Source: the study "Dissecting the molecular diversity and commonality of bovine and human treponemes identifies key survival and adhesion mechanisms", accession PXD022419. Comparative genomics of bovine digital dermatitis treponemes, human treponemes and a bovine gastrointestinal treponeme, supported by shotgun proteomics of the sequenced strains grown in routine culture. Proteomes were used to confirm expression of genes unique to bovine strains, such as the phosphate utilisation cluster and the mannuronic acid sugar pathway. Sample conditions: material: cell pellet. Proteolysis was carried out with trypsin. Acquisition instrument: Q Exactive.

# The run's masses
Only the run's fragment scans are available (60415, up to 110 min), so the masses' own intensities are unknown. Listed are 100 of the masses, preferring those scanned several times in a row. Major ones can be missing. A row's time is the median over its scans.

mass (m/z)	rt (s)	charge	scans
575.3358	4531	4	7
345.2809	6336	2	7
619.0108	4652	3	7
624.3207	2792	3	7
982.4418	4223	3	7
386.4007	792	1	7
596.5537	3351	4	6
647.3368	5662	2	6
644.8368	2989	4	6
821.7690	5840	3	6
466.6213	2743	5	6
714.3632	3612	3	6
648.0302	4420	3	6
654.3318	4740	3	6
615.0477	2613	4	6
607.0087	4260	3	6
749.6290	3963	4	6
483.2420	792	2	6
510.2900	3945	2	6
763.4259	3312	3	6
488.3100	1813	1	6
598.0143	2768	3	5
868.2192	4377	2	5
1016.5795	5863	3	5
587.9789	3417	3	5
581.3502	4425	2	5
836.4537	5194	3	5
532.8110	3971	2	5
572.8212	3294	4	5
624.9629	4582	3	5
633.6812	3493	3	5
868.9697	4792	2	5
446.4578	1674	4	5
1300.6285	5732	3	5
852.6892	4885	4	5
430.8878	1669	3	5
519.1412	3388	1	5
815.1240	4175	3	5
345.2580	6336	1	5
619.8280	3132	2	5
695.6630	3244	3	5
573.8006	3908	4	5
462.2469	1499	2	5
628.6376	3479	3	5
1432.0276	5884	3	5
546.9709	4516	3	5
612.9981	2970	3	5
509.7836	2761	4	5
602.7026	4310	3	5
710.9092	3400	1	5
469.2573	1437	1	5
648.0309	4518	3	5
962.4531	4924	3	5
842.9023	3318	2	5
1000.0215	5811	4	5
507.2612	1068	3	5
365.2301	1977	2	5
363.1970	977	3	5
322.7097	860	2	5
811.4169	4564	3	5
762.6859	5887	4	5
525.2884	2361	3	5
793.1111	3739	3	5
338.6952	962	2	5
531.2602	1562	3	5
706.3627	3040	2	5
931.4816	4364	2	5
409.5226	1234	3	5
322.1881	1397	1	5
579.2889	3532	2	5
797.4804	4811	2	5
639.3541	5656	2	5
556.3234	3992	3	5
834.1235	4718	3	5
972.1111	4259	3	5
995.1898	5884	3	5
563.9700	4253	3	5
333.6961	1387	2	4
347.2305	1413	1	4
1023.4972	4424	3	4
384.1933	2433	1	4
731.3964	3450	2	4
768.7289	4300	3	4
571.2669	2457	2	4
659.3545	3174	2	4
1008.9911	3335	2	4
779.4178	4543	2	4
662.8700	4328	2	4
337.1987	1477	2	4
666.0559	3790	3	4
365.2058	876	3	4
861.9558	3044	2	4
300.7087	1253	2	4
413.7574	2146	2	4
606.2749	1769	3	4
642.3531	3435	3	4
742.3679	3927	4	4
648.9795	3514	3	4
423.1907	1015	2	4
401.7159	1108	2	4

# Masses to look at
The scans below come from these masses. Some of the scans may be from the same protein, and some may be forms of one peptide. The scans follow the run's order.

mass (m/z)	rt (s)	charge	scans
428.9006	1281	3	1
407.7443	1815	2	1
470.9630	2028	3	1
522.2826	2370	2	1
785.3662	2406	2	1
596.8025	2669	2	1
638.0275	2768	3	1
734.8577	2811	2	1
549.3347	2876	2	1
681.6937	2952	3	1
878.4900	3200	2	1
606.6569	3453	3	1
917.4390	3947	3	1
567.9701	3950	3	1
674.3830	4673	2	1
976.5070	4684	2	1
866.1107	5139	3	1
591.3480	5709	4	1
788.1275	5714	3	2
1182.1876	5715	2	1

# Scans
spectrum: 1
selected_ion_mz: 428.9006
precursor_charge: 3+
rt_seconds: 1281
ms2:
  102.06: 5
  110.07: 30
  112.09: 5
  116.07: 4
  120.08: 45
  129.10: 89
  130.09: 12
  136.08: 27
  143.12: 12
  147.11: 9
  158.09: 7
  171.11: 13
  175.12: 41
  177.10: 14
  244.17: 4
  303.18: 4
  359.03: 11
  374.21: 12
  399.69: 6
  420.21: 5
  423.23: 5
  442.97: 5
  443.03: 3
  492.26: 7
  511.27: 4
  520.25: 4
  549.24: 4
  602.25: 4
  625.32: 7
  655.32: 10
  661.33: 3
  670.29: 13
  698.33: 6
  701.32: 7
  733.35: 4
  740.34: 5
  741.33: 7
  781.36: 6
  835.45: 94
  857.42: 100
Best candidate: LKGFVDNHAQR - almost certain
Matched peaks: 175.12 y1, 303.18 y2, 374.21 y3, 511.27 y4, 625.32 y5, 740.34 y6, 420.21 y7(2+), 158.09 y1-NH3, 423.23 precursor-NH3(3+), 110.07 immonium H, 112.09 immonium R-NH3, 120.08 immonium F

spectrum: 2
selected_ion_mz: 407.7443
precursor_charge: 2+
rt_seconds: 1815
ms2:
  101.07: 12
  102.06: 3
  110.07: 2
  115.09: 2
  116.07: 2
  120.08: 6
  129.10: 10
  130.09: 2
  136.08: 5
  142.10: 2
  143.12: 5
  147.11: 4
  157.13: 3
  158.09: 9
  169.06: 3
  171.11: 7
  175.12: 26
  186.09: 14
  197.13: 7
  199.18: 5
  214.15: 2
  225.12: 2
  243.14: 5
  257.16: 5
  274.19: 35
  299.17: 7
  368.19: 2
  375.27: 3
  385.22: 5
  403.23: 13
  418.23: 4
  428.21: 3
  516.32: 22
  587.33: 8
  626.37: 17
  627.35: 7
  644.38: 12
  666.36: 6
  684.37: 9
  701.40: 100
Best candidate: IGQLEVR - almost certain
Matched peaks: 175.12 y1, 274.19 y2, 403.23 y3, 516.32 y4, 644.38 y5, 701.40 y6, 171.11 b2, 299.17 b3, 158.09 y1-NH3, 257.16 y2-NH3, 385.22 y3-H2O, 626.37 y5-H2O, 627.35 y5-NH3, 684.37 y6-NH3, 143.12 a2, 186.09 int GQ, 225.12 int LE-H2O, 243.14 int LE, 428.21 int GQLE, 102.06 immonium E

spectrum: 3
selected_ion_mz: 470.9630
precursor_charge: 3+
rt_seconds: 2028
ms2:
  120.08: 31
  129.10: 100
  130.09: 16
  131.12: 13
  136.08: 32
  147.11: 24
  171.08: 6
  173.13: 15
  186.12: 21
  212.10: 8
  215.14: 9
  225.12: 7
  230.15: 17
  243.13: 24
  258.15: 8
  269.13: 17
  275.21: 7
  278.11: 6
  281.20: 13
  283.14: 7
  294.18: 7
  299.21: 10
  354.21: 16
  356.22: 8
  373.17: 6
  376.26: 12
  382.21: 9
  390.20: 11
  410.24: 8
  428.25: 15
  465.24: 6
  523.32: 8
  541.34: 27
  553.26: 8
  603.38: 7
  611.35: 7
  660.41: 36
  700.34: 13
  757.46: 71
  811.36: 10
Best candidate: GKIEILPGGGITKK - almost certain
Matched peaks: 147.11 y1, 275.21 y2, 376.26 y3, 603.38 y6, 660.41 y7, 757.46 y8, 186.12 b2, 299.21 b3, 428.25 b4, 541.34 b5, 129.10 y1-H2O, 130.09 y1-NH3, 281.20 b3-H2O, 410.24 b4-H2O, 523.32 b5-H2O, 212.10 int PGG, 215.14 int IT, 225.12 int IE-H2O, 230.15 int TK, 243.13 int IE, 269.13 int PGGG, 356.22 int IEI, 382.21 int PGGGI

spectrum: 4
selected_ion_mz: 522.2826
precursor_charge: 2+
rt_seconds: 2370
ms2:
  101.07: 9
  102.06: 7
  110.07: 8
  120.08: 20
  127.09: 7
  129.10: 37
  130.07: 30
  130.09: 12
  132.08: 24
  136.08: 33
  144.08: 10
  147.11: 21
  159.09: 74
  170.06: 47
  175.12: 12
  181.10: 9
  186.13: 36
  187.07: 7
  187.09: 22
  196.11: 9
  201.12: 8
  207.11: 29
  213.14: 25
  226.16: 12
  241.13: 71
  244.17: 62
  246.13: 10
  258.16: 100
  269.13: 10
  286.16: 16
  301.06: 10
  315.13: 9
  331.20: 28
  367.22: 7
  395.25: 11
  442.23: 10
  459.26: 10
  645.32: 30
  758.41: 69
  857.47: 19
Best candidate: WVLGEQSPK - almost certain
Matched peaks: 147.11 y1, 244.17 y2, 331.20 y3, 459.26 y4, 645.32 y6, 758.41 y7, 857.47 y8, 286.16 b2, 129.10 y1-H2O, 130.09 y1-NH3, 226.16 y2-H2O, 442.23 y4-NH3, 258.16 a2, 187.07 int GE, 315.13 int GEQ, 101.07 immonium Q, 102.06 immonium E, 159.09 immonium W

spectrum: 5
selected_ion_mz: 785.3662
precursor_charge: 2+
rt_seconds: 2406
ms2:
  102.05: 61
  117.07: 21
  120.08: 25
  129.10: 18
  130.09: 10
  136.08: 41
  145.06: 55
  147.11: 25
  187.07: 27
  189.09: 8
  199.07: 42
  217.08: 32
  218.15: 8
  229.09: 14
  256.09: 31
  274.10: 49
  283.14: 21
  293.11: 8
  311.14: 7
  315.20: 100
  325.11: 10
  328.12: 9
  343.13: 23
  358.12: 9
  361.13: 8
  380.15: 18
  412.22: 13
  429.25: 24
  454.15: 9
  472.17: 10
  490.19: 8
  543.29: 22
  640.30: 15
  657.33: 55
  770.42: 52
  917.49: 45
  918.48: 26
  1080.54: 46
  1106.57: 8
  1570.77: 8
Best candidate: SGESEYFINNNPAK - almost certain
Matched peaks: 147.11 y1, 218.15 y2, 315.20 y3, 429.25 y4, 543.29 y5, 657.33 y6, 770.42 y7, 917.49 y8, 145.06 b2, 274.10 b3, 361.13 b4, 129.10 y1-H2O, 130.09 y1-NH3, 412.22 y4-NH3, 640.30 y6-NH3, 256.09 b3-H2O, 472.17 b5-H2O, 117.07 a2, 187.07 int GE, 189.09 int ES-CO, 199.07 int ES-H2O, 217.08 int ES, 229.09 int NN, 283.14 int NPA, 293.11 int EY, 311.14 int YF, 102.05 immonium E, 120.08 immonium F, 136.08 immonium Y

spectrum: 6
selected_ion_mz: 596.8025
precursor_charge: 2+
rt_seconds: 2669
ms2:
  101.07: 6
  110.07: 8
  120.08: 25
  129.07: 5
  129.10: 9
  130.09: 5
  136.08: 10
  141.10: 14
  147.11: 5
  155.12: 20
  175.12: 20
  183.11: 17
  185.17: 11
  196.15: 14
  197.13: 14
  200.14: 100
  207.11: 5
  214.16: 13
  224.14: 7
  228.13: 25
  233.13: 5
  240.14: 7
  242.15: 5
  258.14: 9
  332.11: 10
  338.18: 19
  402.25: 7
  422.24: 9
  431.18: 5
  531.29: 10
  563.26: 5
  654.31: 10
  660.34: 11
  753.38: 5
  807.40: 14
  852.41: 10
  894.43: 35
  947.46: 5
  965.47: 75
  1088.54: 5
Best candidate: NIASFEENIR - almost certain
Matched peaks: 175.12 y1, 402.25 y3, 531.29 y4, 660.34 y5, 807.40 y6, 894.43 y7, 965.47 y8, 228.13 b2, 947.46 y8-H2O, 200.14 a2, 120.08 immonium F

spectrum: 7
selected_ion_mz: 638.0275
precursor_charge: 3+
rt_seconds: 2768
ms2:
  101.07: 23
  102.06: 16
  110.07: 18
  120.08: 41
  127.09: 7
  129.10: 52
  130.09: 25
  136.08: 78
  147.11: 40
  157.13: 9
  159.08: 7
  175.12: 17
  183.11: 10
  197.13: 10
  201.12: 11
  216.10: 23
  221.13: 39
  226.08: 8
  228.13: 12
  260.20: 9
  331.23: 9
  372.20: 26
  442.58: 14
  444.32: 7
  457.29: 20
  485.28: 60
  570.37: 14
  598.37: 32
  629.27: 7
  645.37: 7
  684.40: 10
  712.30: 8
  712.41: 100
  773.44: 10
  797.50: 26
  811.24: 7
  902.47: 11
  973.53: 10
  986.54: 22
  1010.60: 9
Best candidate: RSQILNLNAENSQLAIK - almost certain
Matched peaks: 147.11 y1, 260.20 y2, 331.23 y3, 444.32 y4, 973.53 y9, 372.20 b3, 485.28 b4, 598.37 b5, 712.41 b6, 129.10 y1-H2O, 130.09 y1-NH3, 457.29 a4, 570.37 a5, 101.07 immonium Q, 102.06 immonium E

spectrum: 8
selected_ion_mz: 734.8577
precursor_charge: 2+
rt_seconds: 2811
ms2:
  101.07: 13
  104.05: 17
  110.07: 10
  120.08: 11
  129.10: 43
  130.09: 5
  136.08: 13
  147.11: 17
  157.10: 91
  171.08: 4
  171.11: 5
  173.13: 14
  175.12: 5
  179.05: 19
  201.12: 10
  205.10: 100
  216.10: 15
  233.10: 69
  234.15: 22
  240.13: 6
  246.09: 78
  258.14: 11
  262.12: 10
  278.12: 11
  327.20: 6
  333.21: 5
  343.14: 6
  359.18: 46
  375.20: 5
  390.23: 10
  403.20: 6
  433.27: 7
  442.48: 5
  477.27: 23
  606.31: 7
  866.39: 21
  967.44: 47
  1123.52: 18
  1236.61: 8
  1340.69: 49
Best candidate: TMLGVTMEESGVSK - almost certain
Matched peaks: 147.11 y1, 234.15 y2, 333.21 y3, 390.23 y4, 477.27 y5, 606.31 y6, 866.39 y8, 967.44 y9, 1123.52 y11, 1236.61 y12, 233.10 b2, 403.20 b4, 129.10 y1-H2O, 130.09 y1-NH3, 359.18 y7-H2O(2+), 205.10 a2, 375.20 a4, 157.10 int GV, 171.11 int LG, 173.13 int VT-CO, 201.12 int VT, 240.13 int GVT-H2O, 258.14 int GVT, 104.05 immonium M

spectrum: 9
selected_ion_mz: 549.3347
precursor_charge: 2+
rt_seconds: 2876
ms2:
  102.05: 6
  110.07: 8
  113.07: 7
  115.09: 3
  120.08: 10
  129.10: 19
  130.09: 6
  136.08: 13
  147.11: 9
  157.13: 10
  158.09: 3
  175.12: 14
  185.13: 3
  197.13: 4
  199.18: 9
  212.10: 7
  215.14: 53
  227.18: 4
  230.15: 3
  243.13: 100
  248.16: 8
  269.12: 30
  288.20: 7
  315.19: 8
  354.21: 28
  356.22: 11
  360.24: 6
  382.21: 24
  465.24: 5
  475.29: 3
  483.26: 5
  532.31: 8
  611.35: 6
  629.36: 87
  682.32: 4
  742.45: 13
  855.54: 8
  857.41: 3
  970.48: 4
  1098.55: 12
Best candidate: IEILPGGGITK - almost certain
Matched peaks: 147.11 y1, 248.16 y2, 475.29 y5, 532.31 y6, 629.36 y7, 315.19 y7(2+), 742.45 y8, 855.54 y9, 243.13 b2, 356.22 b3, 129.10 y1-H2O, 130.09 y1-NH3, 230.15 y2-H2O, 611.35 y7-H2O, 215.14 a2, 199.18 int IL-CO, 212.10 int PGG, 227.18 int IL, 269.12 int PGGG, 382.21 int PGGGI, 483.26 int PGGGIT, 102.05 immonium E

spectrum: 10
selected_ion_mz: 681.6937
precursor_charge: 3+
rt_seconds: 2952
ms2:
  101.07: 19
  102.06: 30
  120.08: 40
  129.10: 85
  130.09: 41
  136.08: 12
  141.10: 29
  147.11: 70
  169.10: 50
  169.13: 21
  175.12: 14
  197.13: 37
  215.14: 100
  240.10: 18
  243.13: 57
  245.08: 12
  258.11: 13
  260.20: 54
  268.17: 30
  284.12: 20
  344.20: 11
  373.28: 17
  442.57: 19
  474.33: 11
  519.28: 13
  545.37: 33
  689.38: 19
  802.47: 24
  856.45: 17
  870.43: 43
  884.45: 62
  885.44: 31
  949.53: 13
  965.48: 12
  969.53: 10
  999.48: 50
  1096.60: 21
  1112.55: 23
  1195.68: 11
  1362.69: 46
Best candidate: IEELRENIDEQEATILK - almost certain
Matched peaks: 147.11 y1, 260.20 y2, 373.28 y3, 474.33 y4, 545.37 y5, 802.47 y7, 965.48 y16(2+), 243.13 b2, 884.45 b7, 1112.55 b9, 129.10 y1-H2O, 130.09 y1-NH3, 215.14 a2, 856.45 a7, 240.10 int EQ-H2O, 245.08 int DE, 258.11 int EQ, 101.07 immonium Q, 102.06 immonium E

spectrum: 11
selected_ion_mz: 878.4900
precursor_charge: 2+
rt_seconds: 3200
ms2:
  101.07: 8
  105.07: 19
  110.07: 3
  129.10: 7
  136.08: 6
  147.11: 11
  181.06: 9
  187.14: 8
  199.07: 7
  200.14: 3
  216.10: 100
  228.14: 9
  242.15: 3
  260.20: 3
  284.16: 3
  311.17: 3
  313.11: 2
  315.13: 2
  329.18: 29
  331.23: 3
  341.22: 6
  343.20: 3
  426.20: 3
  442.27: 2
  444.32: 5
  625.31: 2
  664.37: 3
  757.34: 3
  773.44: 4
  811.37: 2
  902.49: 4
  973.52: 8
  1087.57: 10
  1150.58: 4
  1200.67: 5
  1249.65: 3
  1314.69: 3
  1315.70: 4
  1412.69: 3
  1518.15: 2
Compared with scan 7, the neutral mass is about 156.10 Da lighter. Recurring here: that scan's y1, y2, y3, y4 and y9. Moved by the same mass: that scan's b3 to 216.10 (b2 here), b4 to 329.18 (b3 here), b5 to 442.27 (b4 here).
Best candidate: SQILNLNAENSQLAIK - almost certain
Matched peaks: 147.11 y1, 260.20 y2, 331.23 y3, 444.32 y4, 773.44 y7, 902.49 y8, 973.52 y9, 1087.57 y10, 1200.67 y11, 1314.69 y12, 216.10 b2, 329.18 b3, 442.27 b4, 129.10 y1-H2O, 199.07 b2-NH3, 311.17 b3-H2O, 200.14 int LN-CO, 228.14 int LN, 242.15 int QI, 315.13 int NAE, 341.22 int ILN, 101.07 immonium Q, 1315.70 y12 M+1

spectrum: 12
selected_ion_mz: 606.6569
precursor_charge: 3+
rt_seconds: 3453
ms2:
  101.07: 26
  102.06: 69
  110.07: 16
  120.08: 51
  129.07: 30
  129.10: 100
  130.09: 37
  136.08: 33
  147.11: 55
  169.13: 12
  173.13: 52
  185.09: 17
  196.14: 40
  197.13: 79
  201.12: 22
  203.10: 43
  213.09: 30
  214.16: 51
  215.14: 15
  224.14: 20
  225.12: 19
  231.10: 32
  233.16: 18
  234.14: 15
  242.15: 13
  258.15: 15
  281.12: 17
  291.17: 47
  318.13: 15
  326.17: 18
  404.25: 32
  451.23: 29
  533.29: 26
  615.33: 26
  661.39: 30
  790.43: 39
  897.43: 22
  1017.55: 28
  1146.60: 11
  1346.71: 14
Best candidate: QLTESLENLEKEIGSK - almost certain
Matched peaks: 147.11 y1, 234.14 y2, 291.17 y3, 404.25 y4, 533.29 y5, 661.39 y6, 790.43 y7, 1017.55 y9, 1146.60 y10, 1346.71 y12, 242.15 b2, 129.10 y1-H2O, 130.09 y1-NH3, 258.15 y5-H2O(2+), 224.14 b2-H2O, 225.12 b2-NH3, 326.17 b3-NH3, 897.43 b8-H2O, 101.07 a1, 214.16 a2, 173.13 int SL-CO, 197.13 int LT-H2O, 201.12 int SL, 203.10 int TE-CO, 213.09 int TE-H2O, 215.14 int LT, 231.10 int TE, 318.13 int TES, 102.06 immonium E

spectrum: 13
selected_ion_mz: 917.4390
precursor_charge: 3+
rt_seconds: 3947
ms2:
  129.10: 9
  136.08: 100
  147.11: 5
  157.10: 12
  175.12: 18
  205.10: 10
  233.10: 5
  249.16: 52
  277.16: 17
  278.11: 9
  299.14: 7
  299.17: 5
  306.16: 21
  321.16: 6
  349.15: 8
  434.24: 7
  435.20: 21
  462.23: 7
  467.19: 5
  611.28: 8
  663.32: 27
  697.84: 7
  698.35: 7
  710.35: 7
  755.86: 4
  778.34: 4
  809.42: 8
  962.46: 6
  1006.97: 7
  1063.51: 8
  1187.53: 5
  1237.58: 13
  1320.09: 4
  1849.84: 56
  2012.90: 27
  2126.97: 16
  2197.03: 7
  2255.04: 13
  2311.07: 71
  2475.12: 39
Best candidate: IYYGGALYPNEDRFEIADLDEMR - highly likely
Matched peaks: 175.12 y1, 306.16 y2, 435.20 y3, 663.32 y5, 778.34 y6, 962.46 y8, 697.84 y11(2+), 1849.84 y15, 2012.90 y16, 2197.03 y18, 2311.07 y20, 1237.58 y21(2+), 277.16 b2, 611.28 y10-NH3(2+), 249.16 a2, 278.11 int YGG, 299.17 int GGAL, 349.15 int YGGA, 136.08 immonium Y

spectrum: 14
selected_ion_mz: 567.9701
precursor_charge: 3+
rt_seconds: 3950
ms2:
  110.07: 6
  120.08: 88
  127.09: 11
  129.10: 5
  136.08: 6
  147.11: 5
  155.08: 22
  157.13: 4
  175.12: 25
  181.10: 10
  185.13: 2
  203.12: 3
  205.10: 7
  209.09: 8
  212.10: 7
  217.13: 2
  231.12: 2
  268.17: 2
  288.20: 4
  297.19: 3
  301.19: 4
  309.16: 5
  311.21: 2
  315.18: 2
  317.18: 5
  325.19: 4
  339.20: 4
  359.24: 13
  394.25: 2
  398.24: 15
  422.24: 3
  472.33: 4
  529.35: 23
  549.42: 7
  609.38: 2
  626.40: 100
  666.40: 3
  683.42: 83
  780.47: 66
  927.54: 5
Best candidate: MVLESGIDIFAQPPGK - highly likely
Matched peaks: 147.11 y1, 301.19 y3, 398.24 y4, 231.12 b2, 129.10 y1-H2O, 203.12 a2, 120.08 immonium F

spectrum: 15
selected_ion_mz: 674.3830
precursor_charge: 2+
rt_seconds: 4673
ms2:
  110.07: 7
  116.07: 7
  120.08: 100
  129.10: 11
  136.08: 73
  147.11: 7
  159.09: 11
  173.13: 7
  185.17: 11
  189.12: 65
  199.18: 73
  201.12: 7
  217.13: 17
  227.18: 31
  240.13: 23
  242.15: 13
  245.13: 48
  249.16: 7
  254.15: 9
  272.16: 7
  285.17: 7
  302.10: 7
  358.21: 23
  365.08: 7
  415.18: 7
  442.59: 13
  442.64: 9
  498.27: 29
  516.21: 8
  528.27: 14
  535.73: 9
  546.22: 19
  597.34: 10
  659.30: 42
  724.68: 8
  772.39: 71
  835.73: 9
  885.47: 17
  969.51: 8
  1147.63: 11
Best candidate: no confident match

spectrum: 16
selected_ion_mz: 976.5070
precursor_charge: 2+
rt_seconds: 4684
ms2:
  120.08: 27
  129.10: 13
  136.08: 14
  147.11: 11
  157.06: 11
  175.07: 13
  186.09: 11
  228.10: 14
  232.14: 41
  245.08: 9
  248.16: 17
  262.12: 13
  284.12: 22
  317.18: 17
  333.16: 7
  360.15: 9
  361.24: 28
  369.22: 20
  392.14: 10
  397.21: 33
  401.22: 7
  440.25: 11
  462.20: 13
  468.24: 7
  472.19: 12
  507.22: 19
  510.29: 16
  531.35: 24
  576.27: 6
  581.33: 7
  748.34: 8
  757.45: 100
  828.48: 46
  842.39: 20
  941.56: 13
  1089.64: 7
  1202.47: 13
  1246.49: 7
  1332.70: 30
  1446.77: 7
Best candidate: SSANFIDEFLAPEGIITK - almost certain
Matched peaks: 147.11 y1, 248.16 y2, 361.24 y3, 531.35 y5, 757.45 y7, 828.48 y8, 941.56 y9, 1332.70 y12, 175.07 b2, 360.15 b4, 507.22 b5, 129.10 y1-H2O, 157.06 b2-H2O, 228.10 b3-H2O, 186.09 int AN, 245.08 int DE, 262.12 int NF, 284.12 int PEG, 333.16 int ANF, 392.14 int DEF, 397.21 int PEGI, 510.29 int PEGII, 120.08 immonium F

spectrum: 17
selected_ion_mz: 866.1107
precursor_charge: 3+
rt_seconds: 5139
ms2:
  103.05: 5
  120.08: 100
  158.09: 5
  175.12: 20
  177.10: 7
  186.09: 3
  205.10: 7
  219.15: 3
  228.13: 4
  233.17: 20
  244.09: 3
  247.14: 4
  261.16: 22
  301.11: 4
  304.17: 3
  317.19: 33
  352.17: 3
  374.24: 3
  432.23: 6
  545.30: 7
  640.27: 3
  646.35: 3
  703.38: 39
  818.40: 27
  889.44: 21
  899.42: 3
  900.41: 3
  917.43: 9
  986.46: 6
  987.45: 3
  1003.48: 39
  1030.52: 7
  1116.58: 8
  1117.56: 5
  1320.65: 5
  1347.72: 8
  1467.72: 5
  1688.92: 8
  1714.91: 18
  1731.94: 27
Best candidate: IFIENGADGIVFGFLNADGTLDAAR - almost certain
Matched peaks: 175.12 y1, 317.19 y3, 432.23 y4, 545.30 y5, 646.35 y6, 703.38 y7, 818.40 y8, 889.44 y9, 1003.48 y10, 1116.58 y11, 1320.65 y13, 1467.72 y14, 261.16 b2, 374.24 b3, 917.43 b9, 1030.52 b10, 158.09 y1-NH3, 986.46 y10-NH3, 899.42 b9-H2O, 900.41 b9-NH3, 233.17 a2, 177.10 int FG-CO, 186.09 int NA, 205.10 int FG, 219.15 int VF-CO, 228.13 int LN, 244.09 int EN, 247.14 int VF, 301.11 int ENG, 304.17 int VFG, 352.17 int FGF, 120.08 immonium F

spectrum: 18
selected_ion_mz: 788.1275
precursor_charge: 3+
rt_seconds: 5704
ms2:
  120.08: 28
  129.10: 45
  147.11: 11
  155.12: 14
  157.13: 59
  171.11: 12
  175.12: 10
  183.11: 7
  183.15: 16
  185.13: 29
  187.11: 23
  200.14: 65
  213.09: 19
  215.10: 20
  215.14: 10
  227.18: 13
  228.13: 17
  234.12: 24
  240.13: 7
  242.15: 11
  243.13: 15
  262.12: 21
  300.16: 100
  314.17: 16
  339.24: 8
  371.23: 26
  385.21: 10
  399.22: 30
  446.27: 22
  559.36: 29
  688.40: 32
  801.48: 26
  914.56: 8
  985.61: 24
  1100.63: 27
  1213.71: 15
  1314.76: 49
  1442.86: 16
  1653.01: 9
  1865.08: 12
Best candidate: AIDVVPDPLKTLDALIELGITR - almost certain
Matched peaks: 175.12 y1, 446.27 y4, 559.36 y5, 688.40 y6, 801.48 y7, 914.56 y8, 985.61 y9, 1100.63 y10, 1213.71 y11, 1314.76 y12, 1442.86 y13, 1653.01 y15, 1865.08 y17, 185.13 b2, 300.16 b3, 399.22 b4, 157.13 a2, 371.23 a4, 171.11 int LG, 187.11 int DV-CO, 213.09 int PD, 215.10 int DV, 215.14 int TL, 227.18 int LI, 243.13 int IE, 314.17 int DVV, 339.24 int PLK

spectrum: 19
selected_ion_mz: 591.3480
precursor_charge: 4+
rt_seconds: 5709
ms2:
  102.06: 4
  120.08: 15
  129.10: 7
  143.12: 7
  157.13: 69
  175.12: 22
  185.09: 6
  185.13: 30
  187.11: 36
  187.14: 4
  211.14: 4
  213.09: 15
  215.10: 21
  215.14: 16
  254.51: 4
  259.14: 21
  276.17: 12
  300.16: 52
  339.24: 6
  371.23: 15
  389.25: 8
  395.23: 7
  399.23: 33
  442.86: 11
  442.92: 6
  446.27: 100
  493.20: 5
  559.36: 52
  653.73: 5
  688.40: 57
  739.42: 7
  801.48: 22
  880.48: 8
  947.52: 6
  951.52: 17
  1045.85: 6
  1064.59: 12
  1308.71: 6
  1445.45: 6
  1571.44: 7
The same neutral mass as scan 18, at another charge and at about the same time. Shared peaks include that scan's b2, b3, b4, y1, y4, y5, y6 and y7.
Best candidate: AIDVVPDPLKTLDALIELGITR - highly likely
Matched peaks: 175.12 y1, 276.17 y2, 389.25 y3, 446.27 y4, 559.36 y5, 688.40 y6, 801.48 y7, 185.13 b2, 300.16 b3, 399.23 b4, 259.14 y2-NH3, 157.13 a2, 371.23 a4, 185.09 int PD-CO, 187.11 int DV-CO, 187.14 int TL-CO, 211.14 int PL, 213.09 int PD, 215.10 int DV, 215.14 int TL, 339.24 int PLK, 102.06 immonium E

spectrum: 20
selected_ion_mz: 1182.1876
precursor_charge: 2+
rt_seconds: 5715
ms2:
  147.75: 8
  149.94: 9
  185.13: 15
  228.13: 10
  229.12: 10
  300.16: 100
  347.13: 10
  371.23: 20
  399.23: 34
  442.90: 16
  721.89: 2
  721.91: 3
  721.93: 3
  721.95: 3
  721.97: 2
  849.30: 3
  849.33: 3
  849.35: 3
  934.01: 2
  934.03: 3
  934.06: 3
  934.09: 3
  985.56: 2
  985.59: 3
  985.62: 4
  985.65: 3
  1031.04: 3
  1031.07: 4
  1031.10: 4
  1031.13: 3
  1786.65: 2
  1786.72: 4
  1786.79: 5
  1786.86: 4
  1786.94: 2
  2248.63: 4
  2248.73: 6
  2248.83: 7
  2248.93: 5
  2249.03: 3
Best candidate: unidentified

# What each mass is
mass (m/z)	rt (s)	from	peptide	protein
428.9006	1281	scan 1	LKGFVDNHAQR	smc
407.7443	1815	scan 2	IGQLEVR	smc
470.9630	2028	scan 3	GKIEILPGGGITKK	cutC
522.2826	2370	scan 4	WVLGEQSPK	smc
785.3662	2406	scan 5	SGESEYFINNNPAK	smc
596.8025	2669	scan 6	NIASFEENIR	smc
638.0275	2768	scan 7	RSQILNLNAENSQLAIK	smc
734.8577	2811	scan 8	TMLGVTMEESGVSK	smc
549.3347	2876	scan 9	IEILPGGGITK	cutC
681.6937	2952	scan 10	IEELRENIDEQEATILK	smc
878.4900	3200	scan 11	SQILNLNAENSQLAIK	smc
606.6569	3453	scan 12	QLTESLENLEKEIGSK	smc
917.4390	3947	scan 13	IYYGGALYPNEDRFEIADLDEMR	cutC
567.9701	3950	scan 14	MVLESGIDIFAQPPGK	smc
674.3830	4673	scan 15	no label	-
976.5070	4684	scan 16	SSANFIDEFLAPEGIITK	smc
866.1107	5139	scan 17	IFIENGADGIVFGFLNADGTLDAAR	cutC
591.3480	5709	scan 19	AIDVVPDPLKTLDALIELGITR	cutC
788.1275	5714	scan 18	AIDVVPDPLKTLDALIELGITR	cutC
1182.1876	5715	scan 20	no label	-

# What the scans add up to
- Scans 1, 2, 4, 5, 6, 7, 8, 10, 11, 12, 14 and 16: 12 peptides of Chromosome partition protein Smc (smc, A0A0B7GWL8, Treponema phagedenis). These scans cover residues 46-54, 107-120, 234-244, 318-324, 332-348, 359-368, 497-514, 533-549, 629-644, 812-827 and 905-918 of its 1028 residues.
- Scans 3, 9, 13, 17, 18 and 19: 5 peptides of PF03932 family protein CutC (cutC, A0A0B7GXN4, Treponema phagedenis). These scans cover residues 83-107, 125-146, 172-185 and 218-240 of its 247 residues.